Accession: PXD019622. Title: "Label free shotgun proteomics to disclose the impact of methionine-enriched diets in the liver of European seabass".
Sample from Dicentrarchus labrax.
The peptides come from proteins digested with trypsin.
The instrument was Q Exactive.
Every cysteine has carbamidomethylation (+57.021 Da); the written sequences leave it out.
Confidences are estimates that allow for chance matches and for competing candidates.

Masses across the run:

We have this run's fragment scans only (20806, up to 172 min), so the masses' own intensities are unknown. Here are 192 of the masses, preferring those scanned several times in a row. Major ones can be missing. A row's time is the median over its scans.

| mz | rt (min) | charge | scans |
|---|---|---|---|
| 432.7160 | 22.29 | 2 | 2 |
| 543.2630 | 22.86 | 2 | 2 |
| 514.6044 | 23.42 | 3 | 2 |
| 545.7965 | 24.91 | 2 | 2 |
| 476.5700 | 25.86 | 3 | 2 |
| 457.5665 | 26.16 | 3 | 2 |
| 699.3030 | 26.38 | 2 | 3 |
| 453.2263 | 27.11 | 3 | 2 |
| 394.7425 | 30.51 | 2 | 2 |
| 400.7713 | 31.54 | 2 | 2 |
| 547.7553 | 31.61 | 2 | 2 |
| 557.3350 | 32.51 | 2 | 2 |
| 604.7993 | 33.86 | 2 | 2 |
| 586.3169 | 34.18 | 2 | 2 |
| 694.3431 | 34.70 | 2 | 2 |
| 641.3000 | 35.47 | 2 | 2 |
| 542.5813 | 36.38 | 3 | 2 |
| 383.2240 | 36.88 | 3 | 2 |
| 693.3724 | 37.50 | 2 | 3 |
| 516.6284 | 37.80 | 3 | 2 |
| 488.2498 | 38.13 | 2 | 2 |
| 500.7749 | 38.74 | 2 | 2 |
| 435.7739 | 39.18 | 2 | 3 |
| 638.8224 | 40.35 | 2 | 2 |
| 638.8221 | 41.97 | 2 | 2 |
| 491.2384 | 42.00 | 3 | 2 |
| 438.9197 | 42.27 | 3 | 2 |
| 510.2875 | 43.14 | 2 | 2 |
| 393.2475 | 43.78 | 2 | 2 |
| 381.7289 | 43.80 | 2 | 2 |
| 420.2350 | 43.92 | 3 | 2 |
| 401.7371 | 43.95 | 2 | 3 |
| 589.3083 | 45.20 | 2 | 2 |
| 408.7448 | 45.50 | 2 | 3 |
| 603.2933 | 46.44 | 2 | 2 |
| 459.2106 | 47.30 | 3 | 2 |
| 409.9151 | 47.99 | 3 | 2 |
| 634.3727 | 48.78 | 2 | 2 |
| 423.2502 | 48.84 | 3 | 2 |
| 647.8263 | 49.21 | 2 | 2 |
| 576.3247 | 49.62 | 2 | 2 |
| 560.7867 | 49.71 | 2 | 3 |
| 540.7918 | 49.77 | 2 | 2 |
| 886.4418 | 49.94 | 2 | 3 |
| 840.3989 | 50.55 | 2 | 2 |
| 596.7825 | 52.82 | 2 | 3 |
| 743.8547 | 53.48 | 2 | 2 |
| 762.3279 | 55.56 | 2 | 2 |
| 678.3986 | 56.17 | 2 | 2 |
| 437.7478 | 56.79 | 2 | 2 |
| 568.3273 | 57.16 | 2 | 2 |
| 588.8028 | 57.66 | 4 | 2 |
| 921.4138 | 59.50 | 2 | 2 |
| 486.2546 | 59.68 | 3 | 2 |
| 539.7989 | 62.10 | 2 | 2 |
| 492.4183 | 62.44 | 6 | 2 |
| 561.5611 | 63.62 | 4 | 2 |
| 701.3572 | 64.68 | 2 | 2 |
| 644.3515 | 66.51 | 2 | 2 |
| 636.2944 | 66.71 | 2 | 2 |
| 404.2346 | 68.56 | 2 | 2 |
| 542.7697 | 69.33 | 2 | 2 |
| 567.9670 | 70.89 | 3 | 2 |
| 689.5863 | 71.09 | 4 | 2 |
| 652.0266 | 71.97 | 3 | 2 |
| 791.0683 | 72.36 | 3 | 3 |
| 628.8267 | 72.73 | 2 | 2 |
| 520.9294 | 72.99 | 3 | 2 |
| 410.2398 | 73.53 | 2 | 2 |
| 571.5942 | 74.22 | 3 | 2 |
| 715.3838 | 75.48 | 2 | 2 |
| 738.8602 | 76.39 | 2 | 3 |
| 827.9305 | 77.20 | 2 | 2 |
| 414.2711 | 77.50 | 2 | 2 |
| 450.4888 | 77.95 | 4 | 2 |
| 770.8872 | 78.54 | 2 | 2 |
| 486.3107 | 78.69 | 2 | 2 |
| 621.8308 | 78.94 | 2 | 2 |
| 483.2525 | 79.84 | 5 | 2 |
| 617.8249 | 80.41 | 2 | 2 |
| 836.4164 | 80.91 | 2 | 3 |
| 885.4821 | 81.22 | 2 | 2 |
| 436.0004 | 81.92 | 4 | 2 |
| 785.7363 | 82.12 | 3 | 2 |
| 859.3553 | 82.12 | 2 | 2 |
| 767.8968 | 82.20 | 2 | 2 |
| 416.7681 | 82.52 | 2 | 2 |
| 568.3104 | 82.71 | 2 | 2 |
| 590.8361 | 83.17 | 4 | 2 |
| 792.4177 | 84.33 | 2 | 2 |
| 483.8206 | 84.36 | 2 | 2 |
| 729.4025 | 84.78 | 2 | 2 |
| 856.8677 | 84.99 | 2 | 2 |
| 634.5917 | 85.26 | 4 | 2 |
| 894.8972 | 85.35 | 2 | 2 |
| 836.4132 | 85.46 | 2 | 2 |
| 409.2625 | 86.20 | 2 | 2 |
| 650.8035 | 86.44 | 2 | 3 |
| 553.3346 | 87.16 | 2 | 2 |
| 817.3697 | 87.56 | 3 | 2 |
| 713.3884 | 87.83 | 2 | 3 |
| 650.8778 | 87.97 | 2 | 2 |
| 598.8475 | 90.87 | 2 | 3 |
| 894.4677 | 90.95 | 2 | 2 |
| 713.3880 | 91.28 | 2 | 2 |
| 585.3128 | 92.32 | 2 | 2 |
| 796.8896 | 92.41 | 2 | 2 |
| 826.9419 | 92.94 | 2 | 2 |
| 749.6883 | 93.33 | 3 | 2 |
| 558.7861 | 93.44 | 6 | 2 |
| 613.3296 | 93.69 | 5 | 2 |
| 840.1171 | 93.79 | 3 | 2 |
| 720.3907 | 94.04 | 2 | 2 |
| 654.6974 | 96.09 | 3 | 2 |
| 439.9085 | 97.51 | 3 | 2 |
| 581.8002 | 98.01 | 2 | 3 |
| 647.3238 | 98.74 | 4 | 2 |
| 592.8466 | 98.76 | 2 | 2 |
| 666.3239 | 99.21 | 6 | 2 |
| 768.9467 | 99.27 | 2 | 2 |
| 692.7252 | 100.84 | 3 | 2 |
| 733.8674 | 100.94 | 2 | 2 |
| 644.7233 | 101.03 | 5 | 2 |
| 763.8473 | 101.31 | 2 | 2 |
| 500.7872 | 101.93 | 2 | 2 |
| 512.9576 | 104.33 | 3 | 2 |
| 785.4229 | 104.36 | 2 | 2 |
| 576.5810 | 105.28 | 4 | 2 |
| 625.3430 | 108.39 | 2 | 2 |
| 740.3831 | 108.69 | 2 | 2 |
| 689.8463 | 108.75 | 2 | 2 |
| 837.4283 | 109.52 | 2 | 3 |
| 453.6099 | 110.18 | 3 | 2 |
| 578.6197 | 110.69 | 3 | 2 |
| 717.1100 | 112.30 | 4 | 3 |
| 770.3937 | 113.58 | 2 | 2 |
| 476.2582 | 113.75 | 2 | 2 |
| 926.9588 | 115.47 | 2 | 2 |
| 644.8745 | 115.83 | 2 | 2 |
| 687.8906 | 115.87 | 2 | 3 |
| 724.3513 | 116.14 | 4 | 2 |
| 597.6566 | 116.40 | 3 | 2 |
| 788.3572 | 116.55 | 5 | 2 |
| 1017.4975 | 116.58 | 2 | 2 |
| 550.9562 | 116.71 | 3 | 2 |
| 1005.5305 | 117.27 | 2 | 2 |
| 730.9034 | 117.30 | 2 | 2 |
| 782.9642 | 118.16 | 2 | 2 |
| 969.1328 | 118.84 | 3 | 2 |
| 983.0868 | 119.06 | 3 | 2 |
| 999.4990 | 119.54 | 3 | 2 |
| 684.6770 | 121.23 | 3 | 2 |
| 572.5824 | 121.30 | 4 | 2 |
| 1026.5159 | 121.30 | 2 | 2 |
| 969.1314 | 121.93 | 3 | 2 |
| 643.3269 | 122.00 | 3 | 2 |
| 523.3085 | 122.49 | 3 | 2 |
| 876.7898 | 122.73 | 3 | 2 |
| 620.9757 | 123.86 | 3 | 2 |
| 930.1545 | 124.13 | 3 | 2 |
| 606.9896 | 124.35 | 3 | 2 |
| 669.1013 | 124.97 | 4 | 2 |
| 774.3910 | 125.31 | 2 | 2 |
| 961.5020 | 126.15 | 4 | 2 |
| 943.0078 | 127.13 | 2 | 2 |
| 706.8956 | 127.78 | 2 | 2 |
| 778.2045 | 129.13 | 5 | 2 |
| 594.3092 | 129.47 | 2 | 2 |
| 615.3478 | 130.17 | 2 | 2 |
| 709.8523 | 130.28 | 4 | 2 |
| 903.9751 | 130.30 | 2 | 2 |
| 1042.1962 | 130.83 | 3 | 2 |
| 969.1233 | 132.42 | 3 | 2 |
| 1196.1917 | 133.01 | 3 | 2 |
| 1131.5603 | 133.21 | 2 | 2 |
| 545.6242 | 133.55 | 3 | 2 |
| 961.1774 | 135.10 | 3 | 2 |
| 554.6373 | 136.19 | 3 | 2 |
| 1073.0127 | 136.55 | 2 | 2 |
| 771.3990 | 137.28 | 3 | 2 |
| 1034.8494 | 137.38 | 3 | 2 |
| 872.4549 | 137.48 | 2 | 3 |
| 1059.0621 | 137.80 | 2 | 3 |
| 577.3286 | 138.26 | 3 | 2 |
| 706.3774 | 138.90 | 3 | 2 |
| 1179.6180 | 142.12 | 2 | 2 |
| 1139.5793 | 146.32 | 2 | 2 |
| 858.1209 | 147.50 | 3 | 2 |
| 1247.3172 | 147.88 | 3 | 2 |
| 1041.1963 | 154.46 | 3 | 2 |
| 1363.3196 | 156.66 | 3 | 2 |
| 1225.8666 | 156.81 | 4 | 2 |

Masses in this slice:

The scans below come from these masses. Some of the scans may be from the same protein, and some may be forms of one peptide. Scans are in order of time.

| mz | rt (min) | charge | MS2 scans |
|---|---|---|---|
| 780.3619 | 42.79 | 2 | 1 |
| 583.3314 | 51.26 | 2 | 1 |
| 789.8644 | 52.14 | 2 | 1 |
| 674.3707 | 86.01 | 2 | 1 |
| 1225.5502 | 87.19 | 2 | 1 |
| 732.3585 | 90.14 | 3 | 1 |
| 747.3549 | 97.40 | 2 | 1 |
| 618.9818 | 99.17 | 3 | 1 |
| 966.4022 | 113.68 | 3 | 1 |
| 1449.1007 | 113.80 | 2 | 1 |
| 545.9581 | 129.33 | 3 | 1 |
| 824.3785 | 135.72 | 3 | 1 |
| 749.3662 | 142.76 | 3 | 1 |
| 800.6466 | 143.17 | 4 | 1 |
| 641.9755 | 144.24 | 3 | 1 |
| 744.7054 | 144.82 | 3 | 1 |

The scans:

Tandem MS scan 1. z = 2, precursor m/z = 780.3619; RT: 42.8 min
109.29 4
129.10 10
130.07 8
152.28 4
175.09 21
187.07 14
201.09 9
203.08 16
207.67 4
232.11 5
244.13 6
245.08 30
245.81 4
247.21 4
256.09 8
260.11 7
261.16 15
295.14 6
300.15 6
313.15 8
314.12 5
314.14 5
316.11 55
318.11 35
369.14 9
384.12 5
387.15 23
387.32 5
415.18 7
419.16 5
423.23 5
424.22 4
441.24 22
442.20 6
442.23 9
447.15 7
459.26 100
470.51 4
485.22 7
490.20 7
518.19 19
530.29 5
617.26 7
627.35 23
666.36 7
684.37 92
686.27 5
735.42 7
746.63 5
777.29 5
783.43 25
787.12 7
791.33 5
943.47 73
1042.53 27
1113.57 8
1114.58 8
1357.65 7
Peptide candidates:
#1 MADEAVCVGPAPTNK: confident, 99%
Protein: Propionyl-CoA carboxylase alpha chain, mitochondrial (pcca, A0A8C4IAB3)
Matched peaks:
  261.16 y2
  459.26 y4
  530.29 y5
  627.35 y6
  684.37 y7
  783.43 y8
  943.47 y9
  1042.53 y10
  1113.57 y11
  1357.65 y13
  203.08 b2
  318.11 b3
  447.15 b4
  518.19 b5
  617.26 b6
  777.29 b7
  129.10 y1-18
  244.13 y2-17
  441.24 y4-18
  442.23 y4-17
  666.36 y7-18
  175.09 a2
  419.16 a4
  490.20 a5
  187.07 int. AD
  201.09 int. EA
  232.11 int. VC-28
  245.08 int. DE
  260.11 int. VC
  295.14 int. PTN-18
  300.15 int. EAV
  313.15 int. PTN
  316.11 int. ADE
  387.15 int. ADEA
  415.18 int. DEAV
  1114.58 y11 13C

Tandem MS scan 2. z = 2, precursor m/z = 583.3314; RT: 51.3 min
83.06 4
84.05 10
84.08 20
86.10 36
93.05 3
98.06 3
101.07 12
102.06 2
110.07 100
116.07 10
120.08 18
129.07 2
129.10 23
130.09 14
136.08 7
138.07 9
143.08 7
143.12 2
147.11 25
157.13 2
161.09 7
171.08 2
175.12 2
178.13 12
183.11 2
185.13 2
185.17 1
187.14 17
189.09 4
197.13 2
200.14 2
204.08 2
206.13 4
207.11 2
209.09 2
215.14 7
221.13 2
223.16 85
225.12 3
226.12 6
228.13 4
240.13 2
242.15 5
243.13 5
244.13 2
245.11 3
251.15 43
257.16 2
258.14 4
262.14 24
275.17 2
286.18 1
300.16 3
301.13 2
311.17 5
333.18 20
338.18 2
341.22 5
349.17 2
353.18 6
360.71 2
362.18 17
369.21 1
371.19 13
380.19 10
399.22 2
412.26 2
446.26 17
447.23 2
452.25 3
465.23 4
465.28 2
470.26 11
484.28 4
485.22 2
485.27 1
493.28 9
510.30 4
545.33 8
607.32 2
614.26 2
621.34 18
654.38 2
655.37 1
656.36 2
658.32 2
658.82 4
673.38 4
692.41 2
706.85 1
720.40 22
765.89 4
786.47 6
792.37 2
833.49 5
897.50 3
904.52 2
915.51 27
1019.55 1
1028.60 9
Peptide candidates:
#1 HIEIQVLADK: confident, 99%
Protein: Propionyl-CoA carboxylase alpha chain, mitochondrial (pcca, A0A8C4IAB3)
Matched peaks:
  147.11 y1
  262.14 y2
  333.18 y3
  446.26 y4
  545.33 y5
  673.38 y6
  786.47 y7
  915.51 y8
  1028.60 y9
  251.15 b2
  380.19 b3
  493.28 b4
  621.34 b5
  311.17 b5(2+)
  720.40 b6
  360.71 b6(2+)
  833.49 b7
  904.52 b8
  1019.55 b9
  129.10 y1-18
  130.09 y1-17
  244.13 y2-18
  245.11 y2-17
  655.37 y6-18
  656.36 y6-17
  897.50 y8-18
  362.18 b3-18
  223.16 a2
  465.28 a4
  692.41 a6
  157.13 int. LA-28
  185.13 int. LA
  200.14 int. QV-28
  215.14 int. IE-28
  225.12 int. IE-18
  228.13 int. QV
  242.15 int. IQ
  243.13 int. IE
  300.16 int. LAD
  341.22 int. IQV
  353.18 int. EIQ-18
  371.19 int. EIQ
  399.22 int. VLAD
  412.26 int. QVLA
  470.26 int. EIQV
  484.28 int. IEIQ
  84.05 imm. E-18
  84.08 imm. K-17
  86.10 imm. L/I
  101.07 imm. Q
  102.06 imm. E
  110.07 imm. H

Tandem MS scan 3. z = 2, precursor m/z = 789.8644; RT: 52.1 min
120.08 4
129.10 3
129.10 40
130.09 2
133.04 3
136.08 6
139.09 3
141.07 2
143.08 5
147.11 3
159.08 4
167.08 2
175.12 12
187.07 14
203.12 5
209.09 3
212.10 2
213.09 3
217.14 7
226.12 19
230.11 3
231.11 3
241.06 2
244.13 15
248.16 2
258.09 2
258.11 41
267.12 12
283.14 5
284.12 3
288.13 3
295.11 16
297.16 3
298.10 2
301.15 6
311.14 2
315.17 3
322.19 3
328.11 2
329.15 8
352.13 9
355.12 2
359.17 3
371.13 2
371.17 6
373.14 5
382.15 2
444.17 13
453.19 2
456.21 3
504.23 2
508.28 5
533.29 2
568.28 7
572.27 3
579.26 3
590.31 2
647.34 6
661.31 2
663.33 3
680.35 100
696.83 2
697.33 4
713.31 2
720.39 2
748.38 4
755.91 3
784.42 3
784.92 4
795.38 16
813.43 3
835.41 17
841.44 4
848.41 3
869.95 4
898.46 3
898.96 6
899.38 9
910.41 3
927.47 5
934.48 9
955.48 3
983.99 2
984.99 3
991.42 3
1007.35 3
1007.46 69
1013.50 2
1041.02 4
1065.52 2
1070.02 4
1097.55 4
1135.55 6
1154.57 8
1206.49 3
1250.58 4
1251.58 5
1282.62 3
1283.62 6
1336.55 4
Peptide candidates: no peptide assigned

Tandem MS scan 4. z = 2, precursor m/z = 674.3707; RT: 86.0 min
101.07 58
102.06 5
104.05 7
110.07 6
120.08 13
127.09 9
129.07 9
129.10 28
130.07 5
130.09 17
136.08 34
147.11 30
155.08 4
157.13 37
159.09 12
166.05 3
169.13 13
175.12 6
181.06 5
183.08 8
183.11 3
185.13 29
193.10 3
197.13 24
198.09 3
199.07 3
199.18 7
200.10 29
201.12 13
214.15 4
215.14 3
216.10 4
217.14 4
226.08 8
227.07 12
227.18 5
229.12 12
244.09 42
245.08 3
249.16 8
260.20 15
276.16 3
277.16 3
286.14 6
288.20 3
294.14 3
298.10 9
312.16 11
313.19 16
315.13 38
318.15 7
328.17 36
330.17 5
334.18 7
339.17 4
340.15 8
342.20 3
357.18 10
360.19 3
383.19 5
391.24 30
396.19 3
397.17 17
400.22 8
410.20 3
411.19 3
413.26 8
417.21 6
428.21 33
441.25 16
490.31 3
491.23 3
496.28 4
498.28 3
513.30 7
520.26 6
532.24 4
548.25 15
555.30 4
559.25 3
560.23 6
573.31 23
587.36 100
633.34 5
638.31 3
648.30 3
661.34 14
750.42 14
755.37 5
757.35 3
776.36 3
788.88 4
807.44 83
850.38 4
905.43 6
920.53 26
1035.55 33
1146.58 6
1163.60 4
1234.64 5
Peptide candidates:
#1 IAQDIGYPVMIK: confident, 99%
Protein: Propionyl-CoA carboxylase alpha chain, mitochondrial (pcca, A0A8C4IAB3)
Matched peaks:
  147.11 y1
  260.20 y2
  391.24 y3
  490.31 y4
  587.36 y5
  750.42 y6
  807.44 y7
  920.53 y8
  1035.55 y9
  1163.60 y10
  1234.64 y11
  185.13 b2
  313.19 b3
  428.21 b4
  129.10 y1-18
  130.09 y1-17
  1146.58 y10-17
  573.31 y10-18(2+)
  410.20 b4-18
  411.19 b4-17
  157.13 a2
  400.22 a4
  169.13 int. PV-28
  197.13 int. PV
  200.10 int. AQ
  201.12 int. DI-28
  216.10 int. QD-28
  229.12 int. DI
  244.09 int. QD
  286.14 int. DIG
  315.13 int. AQD
  318.15 int. GYP
  328.17 int. PVM
  334.18 int. IGY
  357.18 int. QDI
  360.19 int. YPV
  417.21 int. GYPV
  441.25 int. PVMI
  491.23 int. YPVM
  101.07 imm. Q
  104.05 imm. M
  136.08 imm. Y

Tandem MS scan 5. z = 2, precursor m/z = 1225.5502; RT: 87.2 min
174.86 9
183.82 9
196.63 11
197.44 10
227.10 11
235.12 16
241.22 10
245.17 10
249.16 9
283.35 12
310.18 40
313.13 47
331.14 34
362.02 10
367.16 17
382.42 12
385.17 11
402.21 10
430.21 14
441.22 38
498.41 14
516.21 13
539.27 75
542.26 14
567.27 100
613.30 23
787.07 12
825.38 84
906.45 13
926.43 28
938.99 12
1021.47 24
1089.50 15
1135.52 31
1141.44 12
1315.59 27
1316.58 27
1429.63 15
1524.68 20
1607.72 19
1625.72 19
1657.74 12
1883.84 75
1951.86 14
Peptide candidates:
#1 GSWVHPEIDNPEYTPDATMYK: confident, 99%
Protein: Calreticulin (CALR, M9QRZ6)
Matched peaks:
  310.18 y2
  441.22 y3
  542.26 y4
  613.30 y5
  825.38 y7
  926.43 y8
  1089.50 y9
  1315.59 y11
  1429.63 y12
  1657.74 y14
  1883.84 y16
  331.14 b3
  430.21 b4
  567.27 b5
  906.45 b8
  1021.47 b9
  1135.52 b10
  1524.68 b13
  1625.72 b14
  313.13 b3-18
  1607.72 b14-18
  402.21 a4
  539.27 a5
  227.10 int. PE
  235.12 int. HP
  385.17 int. TPDA
  516.21 int. PDATM
  1316.58 y11 13C

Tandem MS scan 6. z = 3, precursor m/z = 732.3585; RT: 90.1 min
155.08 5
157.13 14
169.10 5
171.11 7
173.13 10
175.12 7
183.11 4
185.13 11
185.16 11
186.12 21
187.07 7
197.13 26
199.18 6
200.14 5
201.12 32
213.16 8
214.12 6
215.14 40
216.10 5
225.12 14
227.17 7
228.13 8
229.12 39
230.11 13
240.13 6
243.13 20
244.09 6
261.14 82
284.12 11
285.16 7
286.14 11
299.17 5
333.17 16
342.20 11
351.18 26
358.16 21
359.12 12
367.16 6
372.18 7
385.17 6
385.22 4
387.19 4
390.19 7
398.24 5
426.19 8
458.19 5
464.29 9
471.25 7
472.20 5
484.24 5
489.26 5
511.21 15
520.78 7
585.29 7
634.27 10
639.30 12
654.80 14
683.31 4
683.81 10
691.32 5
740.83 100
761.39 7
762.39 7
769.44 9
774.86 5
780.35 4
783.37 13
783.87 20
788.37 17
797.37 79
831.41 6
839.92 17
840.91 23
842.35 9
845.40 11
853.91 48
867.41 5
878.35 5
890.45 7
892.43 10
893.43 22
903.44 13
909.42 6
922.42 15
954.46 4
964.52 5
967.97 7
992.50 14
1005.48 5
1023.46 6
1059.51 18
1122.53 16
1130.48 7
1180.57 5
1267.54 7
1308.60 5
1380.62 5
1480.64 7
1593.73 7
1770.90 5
Peptide candidates:
#1 NVHCKPGETVGEGDLLVELE: confident, 99%
Protein: Propionyl-CoA carboxylase alpha chain, mitochondrial (pcca, A0A8C4IAB3)
Matched peaks:
  261.14 y2
  390.19 y3
  489.26 y4
  214.12 b2
  351.18 b3
  511.21 b4
  639.30 b5
  922.42 b8
  1023.46 b9
  1122.53 b10
  1308.60 b12
  654.80 b12(2+)
  683.31 b13(2+)
  1480.64 b14
  740.83 b14(2+)
  1593.73 b15
  797.37 b15(2+)
  853.91 b16(2+)
  903.44 b17(2+)
  967.97 b18(2+)
  243.13 y2-18
  372.18 y3-18
  471.25 y4-18
  333.17 b3-18
  788.37 b15-18(2+)
  845.40 b16-17(2+)
  186.12 a2
  155.08 int. PG
  173.13 int. TV-28
  183.11 int. TV-18
  185.16 int. LV-28
  187.07 int. GE
  199.18 int. LL-28
  201.12 int. TV
  213.16 int. LV
  227.17 int. LL
  229.12 int. DL
  244.09 int. GEG
  284.12 int. PGE
  286.14 int. VGE
  342.20 int. DLL
  359.12 int. GEGD
  385.17 int. PGET
  387.19 int. GETV
  426.19 int. HCK
  484.24 int. PGETV

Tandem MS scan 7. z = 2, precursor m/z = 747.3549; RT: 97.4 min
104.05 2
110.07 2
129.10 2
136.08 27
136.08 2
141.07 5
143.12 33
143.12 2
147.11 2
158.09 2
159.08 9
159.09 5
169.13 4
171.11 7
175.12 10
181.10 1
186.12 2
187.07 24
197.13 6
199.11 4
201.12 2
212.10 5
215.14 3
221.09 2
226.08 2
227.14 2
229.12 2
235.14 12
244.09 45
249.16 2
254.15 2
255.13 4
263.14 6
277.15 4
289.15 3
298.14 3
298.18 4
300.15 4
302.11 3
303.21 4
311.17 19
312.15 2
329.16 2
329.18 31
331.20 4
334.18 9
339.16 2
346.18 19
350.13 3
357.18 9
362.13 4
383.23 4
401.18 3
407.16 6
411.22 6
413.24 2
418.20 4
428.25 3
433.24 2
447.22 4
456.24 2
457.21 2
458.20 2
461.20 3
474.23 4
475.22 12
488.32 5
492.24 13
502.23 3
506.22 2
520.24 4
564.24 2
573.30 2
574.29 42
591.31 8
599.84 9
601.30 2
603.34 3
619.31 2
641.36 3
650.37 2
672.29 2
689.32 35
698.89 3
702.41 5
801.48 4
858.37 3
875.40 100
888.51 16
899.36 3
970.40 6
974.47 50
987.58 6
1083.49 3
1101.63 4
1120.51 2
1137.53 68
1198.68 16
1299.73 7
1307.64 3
Peptide candidates:
#1 GEGIYVWDVEGNR: confident, 99%
Protein: Ornithine aminotransferase (oat, A0A8C4DZL8)
Matched peaks:
  175.12 y1
  346.18 y3
  475.22 y4
  574.29 y5
  689.32 y6
  875.40 y7
  974.47 y8
  1137.53 y9
  1307.64 y11
  187.07 b2
  244.09 b3
  357.18 b4
  520.24 b5
  619.31 b6
  158.09 y1-17
  329.16 y3-17
  457.21 y4-18
  458.20 y4-17
  672.29 y6-17
  858.37 y7-17
  1120.51 y9-17
  226.08 b3-18
  339.16 b4-18
  502.23 b5-18
  601.30 b6-18
  159.08 a2
  329.18 a4
  492.24 a5
  591.31 a6
  143.12 int. GI-28
  171.11 int. GI
  201.12 int. VE-28
  229.12 int. VE
  235.14 int. YV-28
  249.16 int. IY-28
  263.14 int. YV
  277.15 int. IY
  300.15 int. EGI
  302.11 int. WD
  334.18 int. GIY
  401.18 int. VWD
  433.24 int. GIYV
  564.24 int. YVWD
  136.08 imm. Y
  159.09 imm. W

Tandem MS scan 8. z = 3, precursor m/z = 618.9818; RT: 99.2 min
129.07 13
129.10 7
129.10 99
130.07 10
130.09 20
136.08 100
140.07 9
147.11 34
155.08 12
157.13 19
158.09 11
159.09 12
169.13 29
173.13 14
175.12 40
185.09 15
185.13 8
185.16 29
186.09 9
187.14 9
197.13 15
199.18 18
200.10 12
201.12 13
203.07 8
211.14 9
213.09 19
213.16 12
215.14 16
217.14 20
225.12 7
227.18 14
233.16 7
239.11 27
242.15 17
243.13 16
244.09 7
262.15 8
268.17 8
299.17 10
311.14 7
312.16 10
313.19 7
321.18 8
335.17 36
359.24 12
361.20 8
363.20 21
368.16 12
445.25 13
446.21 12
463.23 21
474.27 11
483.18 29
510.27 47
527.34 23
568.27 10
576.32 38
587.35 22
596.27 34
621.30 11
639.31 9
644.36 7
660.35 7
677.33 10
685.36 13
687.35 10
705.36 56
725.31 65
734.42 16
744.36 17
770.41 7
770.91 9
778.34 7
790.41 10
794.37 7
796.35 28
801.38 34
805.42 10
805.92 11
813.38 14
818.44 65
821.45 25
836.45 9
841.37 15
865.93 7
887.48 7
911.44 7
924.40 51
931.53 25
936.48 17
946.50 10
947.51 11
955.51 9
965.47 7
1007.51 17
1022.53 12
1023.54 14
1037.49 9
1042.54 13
Peptide candidates:
#1 THEDIEAQILEIQGMK: confident, 99%
Protein: Splicing factor 3B subunit 1 (A0A8C4P1B7)
Matched peaks:
  147.11 y1
  335.17 y3
  463.23 y4
  576.32 y5
  705.36 y6
  818.44 y7
  931.53 y8
  239.11 b2
  368.16 b3
  483.18 b4
  596.27 b5
  725.31 b6
  796.35 b7
  924.40 b8
  1037.49 b9
  129.10 y1-18
  130.09 y1-17
  446.21 y4-17
  687.35 y6-18
  778.34 b7-18
  568.27 a5
  299.17 int. IQG
  313.19 int. AQI

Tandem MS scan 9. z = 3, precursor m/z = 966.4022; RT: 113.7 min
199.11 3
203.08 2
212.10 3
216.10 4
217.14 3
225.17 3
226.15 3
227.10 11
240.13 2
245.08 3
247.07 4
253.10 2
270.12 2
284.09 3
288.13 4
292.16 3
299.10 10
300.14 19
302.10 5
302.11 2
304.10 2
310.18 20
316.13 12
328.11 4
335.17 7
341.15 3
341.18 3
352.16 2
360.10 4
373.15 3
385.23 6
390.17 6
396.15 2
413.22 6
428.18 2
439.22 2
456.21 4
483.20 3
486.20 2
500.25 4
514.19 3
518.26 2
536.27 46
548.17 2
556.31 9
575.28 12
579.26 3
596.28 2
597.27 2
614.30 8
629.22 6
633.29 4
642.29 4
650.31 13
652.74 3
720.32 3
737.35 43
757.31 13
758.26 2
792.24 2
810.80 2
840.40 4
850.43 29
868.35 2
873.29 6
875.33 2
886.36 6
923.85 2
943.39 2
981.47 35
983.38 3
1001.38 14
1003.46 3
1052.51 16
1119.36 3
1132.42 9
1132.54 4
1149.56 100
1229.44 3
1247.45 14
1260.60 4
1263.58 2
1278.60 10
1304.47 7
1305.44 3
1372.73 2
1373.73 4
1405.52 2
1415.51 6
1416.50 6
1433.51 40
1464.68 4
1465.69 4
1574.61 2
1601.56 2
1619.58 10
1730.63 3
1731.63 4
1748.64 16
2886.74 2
Peptide candidates:
#1 KPDDWDEDMDGEWEPAMISNPEYK: confident, 99%
Protein: Calreticulin (CALR, M9QRZ6)
Matched peaks:
  310.18 y2
  439.22 y3
  536.27 y4
  650.31 y5
  737.35 y6
  850.43 y7
  981.47 y8
  1052.51 y9
  1149.56 y10
  575.28 y10(2+)
  1278.60 y11
  1464.68 y12
  226.15 b2
  341.18 b3
  456.21 b4
  642.29 b5
  757.31 b6
  886.36 b7
  1001.38 b8
  1132.42 b9
  1247.45 b10
  1304.47 b11
  652.74 b11(2+)
  1433.51 b12
  1748.64 b14
  292.16 y2-18
  518.26 y4-18
  633.29 y5-17
  720.32 y6-17
  1132.54 y10-17
  1260.60 y11-18
  868.35 b7-18
  983.38 b8-18
  1229.44 b10-18
  1415.51 b12-18
  1416.50 b12-17
  1730.63 b14-18
  614.30 a5
  1405.52 a12
  199.11 int. EP-28
  203.08 int. AM
  212.10 int. NP
  227.10 int. EP
  245.08 int. DE
  247.07 int. DM
  284.09 int. DGE-18
  288.13 int. EW-28
  300.14 int. PAM
  302.10 int. DGE
  302.11 int. DW
  304.10 int. MDG
  316.13 int. EW
  328.11 int. PDD
  341.15 int. NPE
  360.10 int. DED
  373.15 int. GEW
  390.17 int. PEY
  413.22 int. PAMI
  428.18 int. SNPE
  500.25 int. PAMIS
  514.19 int. PDDW
  629.22 int. PDDWD
  758.26 int. PDDWDE
  1465.69 y12 13C
  1731.63 b14-18 13C

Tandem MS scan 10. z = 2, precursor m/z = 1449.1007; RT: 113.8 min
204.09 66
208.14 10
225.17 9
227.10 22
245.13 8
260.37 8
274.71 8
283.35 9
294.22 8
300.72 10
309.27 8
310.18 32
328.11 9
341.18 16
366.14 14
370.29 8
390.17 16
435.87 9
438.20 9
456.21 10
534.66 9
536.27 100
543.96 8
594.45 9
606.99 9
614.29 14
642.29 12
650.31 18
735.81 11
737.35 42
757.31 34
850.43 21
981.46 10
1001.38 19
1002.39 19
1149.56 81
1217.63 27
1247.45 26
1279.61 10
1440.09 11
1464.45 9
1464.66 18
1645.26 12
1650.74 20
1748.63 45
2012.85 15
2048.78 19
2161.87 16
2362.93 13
The same neutral mass as scan 9, at another charge and at about the same time. The peaks in common include that scan's y2, y4, y5, y6, y7, y8, y10 and y12.
Peptide candidates:
#1 KPDDWDEDMDGEWEPAMISNPEYK: confident, 99%
Protein: Calreticulin (CALR, M9QRZ6)
Matched peaks:
  310.18 y2
  536.27 y4
  650.31 y5
  737.35 y6
  850.43 y7
  981.46 y8
  1149.56 y10
  1464.66 y12
  1650.74 y14
  341.18 b3
  456.21 b4
  642.29 b5
  757.31 b6
  1001.38 b8
  1247.45 b10
  1748.63 b14
  208.14 b2-18
  438.20 b4-18
  614.29 a5
  1440.09 parent-18(2+)
  227.10 int. EP
  245.13 int. MI
  328.11 int. PDD
  390.17 int. PEY
  1002.39 b8 13C

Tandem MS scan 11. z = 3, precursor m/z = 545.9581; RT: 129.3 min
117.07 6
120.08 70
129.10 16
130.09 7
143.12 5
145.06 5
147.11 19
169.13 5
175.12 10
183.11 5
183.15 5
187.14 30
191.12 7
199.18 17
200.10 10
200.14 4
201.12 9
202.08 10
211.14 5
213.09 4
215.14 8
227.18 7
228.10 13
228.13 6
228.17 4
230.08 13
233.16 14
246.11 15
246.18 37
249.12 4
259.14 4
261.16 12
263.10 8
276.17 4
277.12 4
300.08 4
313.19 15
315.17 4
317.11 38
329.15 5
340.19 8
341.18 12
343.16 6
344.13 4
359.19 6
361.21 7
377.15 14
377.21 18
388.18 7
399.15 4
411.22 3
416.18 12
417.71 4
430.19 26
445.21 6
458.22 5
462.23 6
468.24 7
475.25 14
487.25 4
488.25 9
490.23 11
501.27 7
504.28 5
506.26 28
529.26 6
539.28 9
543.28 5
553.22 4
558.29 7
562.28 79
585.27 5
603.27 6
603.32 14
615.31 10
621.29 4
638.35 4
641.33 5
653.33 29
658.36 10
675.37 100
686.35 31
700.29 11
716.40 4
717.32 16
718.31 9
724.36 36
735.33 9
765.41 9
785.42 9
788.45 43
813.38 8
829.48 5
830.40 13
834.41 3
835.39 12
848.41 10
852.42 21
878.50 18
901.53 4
Peptide candidates:
#1 SGTIFDNLLISNDVK: confident, 99%
Protein: Calreticulin (CALR, M9QRZ6)
Matched peaks:
  147.11 y1
  246.18 y2
  361.21 y3
  475.25 y4
  562.28 y5
  675.37 y6
  788.45 y7
  901.53 y8
  145.06 b2
  246.11 b3
  359.19 b4
  506.26 b5
  621.29 b6
  735.33 b7
  848.41 b8
  129.10 y1-18
  130.09 y1-17
  228.17 y2-18
  458.22 y4-17
  228.10 b3-18
  341.18 b4-18
  488.25 b5-18
  603.27 b6-18
  717.32 b7-18
  718.31 b7-17
  830.40 b8-18
  117.07 a2
  183.11 int. IS-18
  187.14 int. TI-28
  199.18 int. LL-28
  200.14 int. NL-28
  201.12 int. IS
  202.08 int. SN
  215.14 int. TI
  227.18 int. LL
  228.13 int. NL
  230.08 int. DN
  233.16 int. IF-28
  261.16 int. IF
  263.10 int. FD
  315.17 int. ISN
  317.11 int. SND
  329.15 int. NDV
  343.16 int. DNL
  377.15 int. FDN
  416.18 int. SNDV
  430.19 int. ISND
  490.23 int. IFDN
  120.08 imm. F
Another precursor seems to contribute: FPLEQAVQAFETTR (3+), giving y1 175.12, y2 276.17, y3 377.21, b4 487.25, b5 615.31, y5 653.33, b6 686.35, y6 724.36, y7 852.42

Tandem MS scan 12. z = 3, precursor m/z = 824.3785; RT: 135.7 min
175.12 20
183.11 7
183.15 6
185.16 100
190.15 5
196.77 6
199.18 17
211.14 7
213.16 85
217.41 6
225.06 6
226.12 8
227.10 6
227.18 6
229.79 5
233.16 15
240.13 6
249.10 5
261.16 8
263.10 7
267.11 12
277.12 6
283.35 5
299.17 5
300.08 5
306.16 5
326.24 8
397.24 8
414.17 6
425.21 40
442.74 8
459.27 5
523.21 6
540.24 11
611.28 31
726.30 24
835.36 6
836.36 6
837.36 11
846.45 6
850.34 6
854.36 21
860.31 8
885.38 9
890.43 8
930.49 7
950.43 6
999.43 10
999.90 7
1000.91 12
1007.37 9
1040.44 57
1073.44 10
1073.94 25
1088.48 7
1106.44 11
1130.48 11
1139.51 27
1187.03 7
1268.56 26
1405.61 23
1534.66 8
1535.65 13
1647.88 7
Peptide candidates:
#1 VLIFDDSFEHEVWQDADSYR: confident, 99%
Protein: Aspartyl/asparaginyl beta-hydroxylase (unm_hu7910, A0A8P4GI56)
Matched peaks:
  175.12 y1
  425.21 y3
  540.24 y4
  611.28 y5
  726.30 y6
  854.36 y7
  1040.44 y8
  1139.51 y9
  1268.56 y10
  1405.61 y11
  1534.66 y12
  999.90 y16(2+)
  1073.44 y17(2+)
  213.16 b2
  326.24 b3
  523.21 y4-17
  185.16 a2
  199.18 int. LI-28
  227.18 int. LI
  233.16 int. IF-28
  249.10 int. EH-18
  261.16 int. IF
  263.10 int. FD
  267.11 int. EH
  277.12 int. FE
  1073.94 y17(2+) 13C

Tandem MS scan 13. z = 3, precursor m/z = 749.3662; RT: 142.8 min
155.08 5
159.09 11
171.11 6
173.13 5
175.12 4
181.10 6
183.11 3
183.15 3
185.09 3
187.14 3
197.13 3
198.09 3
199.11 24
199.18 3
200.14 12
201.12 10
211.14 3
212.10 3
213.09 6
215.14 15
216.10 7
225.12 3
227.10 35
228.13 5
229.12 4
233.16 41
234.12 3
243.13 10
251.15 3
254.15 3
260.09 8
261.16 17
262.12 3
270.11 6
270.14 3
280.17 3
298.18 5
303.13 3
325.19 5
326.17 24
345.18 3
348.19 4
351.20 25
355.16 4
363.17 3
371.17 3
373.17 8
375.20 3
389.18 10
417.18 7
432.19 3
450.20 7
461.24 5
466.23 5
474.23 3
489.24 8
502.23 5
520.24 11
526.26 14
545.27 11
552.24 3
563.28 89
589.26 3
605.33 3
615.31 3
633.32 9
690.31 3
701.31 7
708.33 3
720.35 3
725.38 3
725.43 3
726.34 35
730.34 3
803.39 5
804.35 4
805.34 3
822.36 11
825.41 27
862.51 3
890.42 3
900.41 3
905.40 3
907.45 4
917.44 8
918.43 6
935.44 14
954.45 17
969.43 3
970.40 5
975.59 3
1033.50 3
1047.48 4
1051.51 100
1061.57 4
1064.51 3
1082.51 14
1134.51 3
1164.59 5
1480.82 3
Peptide candidates:
#1 FISGDISTNFLPEVYPDGFK: probable, 90%
Protein: Propionyl-CoA carboxylase alpha chain, mitochondrial (pcca, A0A8C4IAB3)
Matched peaks:
  351.20 y3
  466.23 y4
  563.28 y5
  726.34 y6
  825.41 y7
  954.45 y8
  1051.51 y9
  526.26 y9(2+)
  1164.59 y10
  261.16 b2
  348.19 b3
  520.24 b5
  633.32 b6
  720.35 b7
  935.44 b9
  1082.51 b10
  545.27 y5-18
  708.33 y6-18
  355.16 y6-17(2+)
  1033.50 y9-18
  502.23 b5-18
  615.31 b6-18
  803.39 b8-18
  917.44 b9-18
  1064.51 b10-18
  233.16 a2
  605.33 a6
  907.45 a9
  173.13 int. IS-28
  183.11 int. IS-18
  183.15 int. LP-28
  185.09 int. PD-28
  198.09 int. TN-18
  199.11 int. PE-28
  201.12 int. IS
  211.14 int. LP
  213.09 int. PD
  216.10 int. TN
  227.10 int. PE
  229.12 int. DI
  234.12 int. NF-28
  260.09 int. SGD
  262.12 int. NF
  270.11 int. PDG
  303.13 int. STN
  326.17 int. PEV
  363.17 int. TNF
  373.17 int. ISGD
  375.20 int. NFL
  417.18 int. PDGF
  450.20 int. STNF
  489.24 int. PEVY
  701.31 int. PEVYPD

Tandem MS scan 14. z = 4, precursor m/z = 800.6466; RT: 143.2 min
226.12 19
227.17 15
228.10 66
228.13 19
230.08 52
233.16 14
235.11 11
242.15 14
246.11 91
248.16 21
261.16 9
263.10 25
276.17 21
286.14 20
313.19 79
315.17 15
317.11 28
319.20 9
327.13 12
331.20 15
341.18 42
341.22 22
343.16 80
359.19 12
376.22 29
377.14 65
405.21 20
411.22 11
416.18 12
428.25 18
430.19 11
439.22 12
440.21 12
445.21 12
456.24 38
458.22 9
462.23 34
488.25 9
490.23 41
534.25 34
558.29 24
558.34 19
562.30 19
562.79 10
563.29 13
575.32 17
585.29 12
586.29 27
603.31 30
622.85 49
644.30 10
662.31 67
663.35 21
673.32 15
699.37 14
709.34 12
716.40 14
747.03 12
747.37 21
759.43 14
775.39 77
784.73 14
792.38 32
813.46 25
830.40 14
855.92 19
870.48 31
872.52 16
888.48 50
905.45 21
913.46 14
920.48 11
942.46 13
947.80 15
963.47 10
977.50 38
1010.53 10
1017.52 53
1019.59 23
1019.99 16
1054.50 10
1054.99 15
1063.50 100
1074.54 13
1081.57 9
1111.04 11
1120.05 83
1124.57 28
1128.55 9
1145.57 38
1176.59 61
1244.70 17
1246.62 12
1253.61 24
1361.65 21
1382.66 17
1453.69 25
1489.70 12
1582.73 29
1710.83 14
Relative to scan 11, this peptide measures about 1563.70 Da heavier. Shared peaks include that scan's b3 and b4. Shifted by that mass: that scan's y1 to 1710.83 (y15 here).
Peptide candidates:
#1 SGTIFDNLLISNDVKEAEEFGKETWGATK: confident, 99%
Protein: Calreticulin (CALR, M9QRZ6)
Matched peaks:
  248.16 y2
  319.20 y3
  376.22 y4
  562.30 y5
  663.35 y6
  792.38 y7
  920.48 y8
  977.50 y9
  1124.57 y10
  562.79 y10(2+)
  1253.61 y11
  1382.66 y12
  1453.69 y13
  1582.73 y14
  1710.83 y15
  855.92 y15(2+)
  905.45 y16(2+)
  1019.99 y18(2+)
  1063.50 y19(2+)
  709.34 y19(3+)
  1120.05 y20(2+)
  747.03 y20(3+)
  1176.59 y21(2+)
  784.73 y21(3+)
  947.80 y25(3+)
  246.11 b3
  359.19 b4
  1054.50 y19-18(2+)
  1054.99 y19-17(2+)
  1111.04 y20-18(2+)
  228.10 b3-18
  341.18 b4-18
  488.25 b5-18
  830.40 b8-18
  331.20 a4
  315.17 int. ISN
  317.11 int. SND
  341.22 int. NLL
  343.16 int. DNL
  377.14 int. FDN
  416.18 int. SNDV
  428.25 int. LISN
  430.19 int. ISND
  456.24 int. DNLL
  458.22 int. KEAE
  462.23 int. EFGK
  490.23 int. IFDN
  563.29 y10(2+) 13C
  747.37 y20(3+) 13C

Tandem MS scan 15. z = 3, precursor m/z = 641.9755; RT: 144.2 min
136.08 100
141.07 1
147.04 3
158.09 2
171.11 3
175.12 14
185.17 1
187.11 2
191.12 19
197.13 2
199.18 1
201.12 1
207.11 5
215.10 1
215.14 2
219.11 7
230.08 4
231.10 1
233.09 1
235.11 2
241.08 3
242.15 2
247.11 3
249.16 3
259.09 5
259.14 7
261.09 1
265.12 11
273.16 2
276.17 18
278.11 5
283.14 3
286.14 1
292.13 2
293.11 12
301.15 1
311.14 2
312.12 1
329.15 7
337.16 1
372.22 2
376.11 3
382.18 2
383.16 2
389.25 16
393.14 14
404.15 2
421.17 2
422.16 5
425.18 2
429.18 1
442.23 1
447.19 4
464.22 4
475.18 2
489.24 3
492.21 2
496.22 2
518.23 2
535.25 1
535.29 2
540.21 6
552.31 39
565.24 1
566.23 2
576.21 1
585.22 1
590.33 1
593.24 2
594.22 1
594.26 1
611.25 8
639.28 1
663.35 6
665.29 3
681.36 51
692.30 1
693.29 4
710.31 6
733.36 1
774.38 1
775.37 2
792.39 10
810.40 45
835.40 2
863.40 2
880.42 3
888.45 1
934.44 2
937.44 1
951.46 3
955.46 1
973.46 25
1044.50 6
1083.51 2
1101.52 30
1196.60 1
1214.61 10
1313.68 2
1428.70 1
Peptide candidates:
#1 AFYNDVLGAYEEYITR: confident, 99%
Protein: Ornithine aminotransferase (oat, A0A8C4DZL8)
Matched peaks:
  175.12 y1
  276.17 y2
  389.25 y3
  552.31 y4
  681.36 y5
  810.40 y6
  973.46 y7
  1044.50 y8
  1101.52 y9
  1214.61 y10
  1313.68 y11
  1428.70 y12
  219.11 b2
  382.18 b3
  496.22 b4
  611.25 b5
  710.31 b6
  880.42 b8
  951.46 b9
  158.09 y1-17
  259.14 y2-17
  372.22 y3-17
  535.29 y4-17
  663.35 y5-18
  792.39 y6-18
  955.46 y7-18
  1083.51 y9-18
  1196.60 y10-18
  593.24 b5-18
  594.22 b5-17
  692.30 b6-18
  693.29 b6-17
  863.40 b8-17
  934.44 b9-17
  191.12 a2
  171.11 int. LG
  187.11 int. DV-28
  197.13 int. IT-18
  207.11 int. AY-28
  215.10 int. DV
  215.14 int. IT
  230.08 int. ND
  231.10 int. EE-28
  235.11 int. AY
  241.08 int. EE-18
  242.15 int. LGA
  259.09 int. EE
  265.12 int. YE-28
  278.11 int. YN
  283.14 int. FY-28
  292.13 int. GAY
  293.11 int. YE
  311.14 int. FY
  329.15 int. NDV
  393.14 int. YND
  404.15 int. YEE-18
  421.17 int. GAYE
  422.16 int. YEE
  425.18 int. FYN
  442.23 int. NDVL
  492.21 int. YNDV
  540.21 int. FYND
  585.22 int. YEEY
  136.08 imm. Y

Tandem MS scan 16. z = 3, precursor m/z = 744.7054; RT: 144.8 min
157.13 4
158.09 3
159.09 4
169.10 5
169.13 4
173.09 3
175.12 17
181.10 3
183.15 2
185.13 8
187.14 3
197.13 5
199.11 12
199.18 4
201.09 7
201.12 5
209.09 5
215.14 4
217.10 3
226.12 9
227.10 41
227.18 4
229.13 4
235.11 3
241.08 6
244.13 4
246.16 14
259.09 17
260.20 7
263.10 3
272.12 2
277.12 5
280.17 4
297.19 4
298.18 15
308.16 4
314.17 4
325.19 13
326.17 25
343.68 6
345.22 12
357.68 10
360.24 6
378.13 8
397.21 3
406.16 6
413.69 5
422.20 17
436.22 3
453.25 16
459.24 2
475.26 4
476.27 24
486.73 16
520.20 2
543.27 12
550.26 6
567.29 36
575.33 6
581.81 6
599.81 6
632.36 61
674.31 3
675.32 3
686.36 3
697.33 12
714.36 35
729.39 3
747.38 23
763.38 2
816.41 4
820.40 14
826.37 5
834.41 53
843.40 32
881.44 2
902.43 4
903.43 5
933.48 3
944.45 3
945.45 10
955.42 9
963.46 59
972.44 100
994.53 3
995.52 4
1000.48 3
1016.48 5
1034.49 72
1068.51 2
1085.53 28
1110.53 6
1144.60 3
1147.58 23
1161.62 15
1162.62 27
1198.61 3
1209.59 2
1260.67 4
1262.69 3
Peptide candidates: no confident match

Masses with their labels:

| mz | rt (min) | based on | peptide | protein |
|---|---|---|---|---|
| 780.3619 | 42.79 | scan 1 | MADEAVCVGPAPTNK | pcca |
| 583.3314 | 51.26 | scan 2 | HIEIQVLADK | pcca |
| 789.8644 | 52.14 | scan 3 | unknown | - |
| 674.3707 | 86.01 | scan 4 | IAQDIGYPVMIK | pcca |
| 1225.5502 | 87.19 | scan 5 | GSWVHPEIDNPEYTPDATMYK | CALR |
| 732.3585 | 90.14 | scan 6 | NVHCKPGETVGEGDLLVELE | pcca |
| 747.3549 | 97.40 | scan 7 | GEGIYVWDVEGNR | oat |
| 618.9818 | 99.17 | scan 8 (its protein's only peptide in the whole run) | THEDIEAQILEIQGMK | Splicing factor 3B subunit 1 (A0A8C4P1B7) (rests on one peptide) |
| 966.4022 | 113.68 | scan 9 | KPDDWDEDMDGEWEPAMISNPEYK | CALR |
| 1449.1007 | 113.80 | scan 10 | KPDDWDEDMDGEWEPAMISNPEYK | CALR |
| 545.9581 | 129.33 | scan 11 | SGTIFDNLLISNDVK | CALR |
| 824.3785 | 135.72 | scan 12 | VLIFDDSFEHEVWQDADSYR | Aspartyl/asparaginyl beta-hydroxylase (A0A8P4GI56) |
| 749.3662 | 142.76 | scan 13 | FISGDISTNFLPEVYPDGFK | pcca |
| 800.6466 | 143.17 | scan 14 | SGTIFDNLLISNDVKEAEEFGKETWGATK | CALR |
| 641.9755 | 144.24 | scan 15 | AFYNDVLGAYEEYITR | oat |
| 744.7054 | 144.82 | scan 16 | unknown | - |

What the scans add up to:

- Scans 1, 2, 4, 6 and 13: 5 peptides of Propionyl-CoA carboxylase alpha chain, mitochondrial (pcca, A0A8C4IAB3). These scans cover residues 64-78, 167-178, 228-237, 453-472 and 668-687 of its 687 residues.
- Scans 5, 9, 10, 11 and 14: 4 peptides of Calreticulin (CALR, M9QRZ6). These scans cover residues 250-273, 288-308 and 324-352 of its 426 residues.
- Scans 7 and 15: 2 peptides of Ornithine aminotransferase (oat, A0A8C4DZL8). These scans cover residues 70-82 and 119-134 of its 444 residues.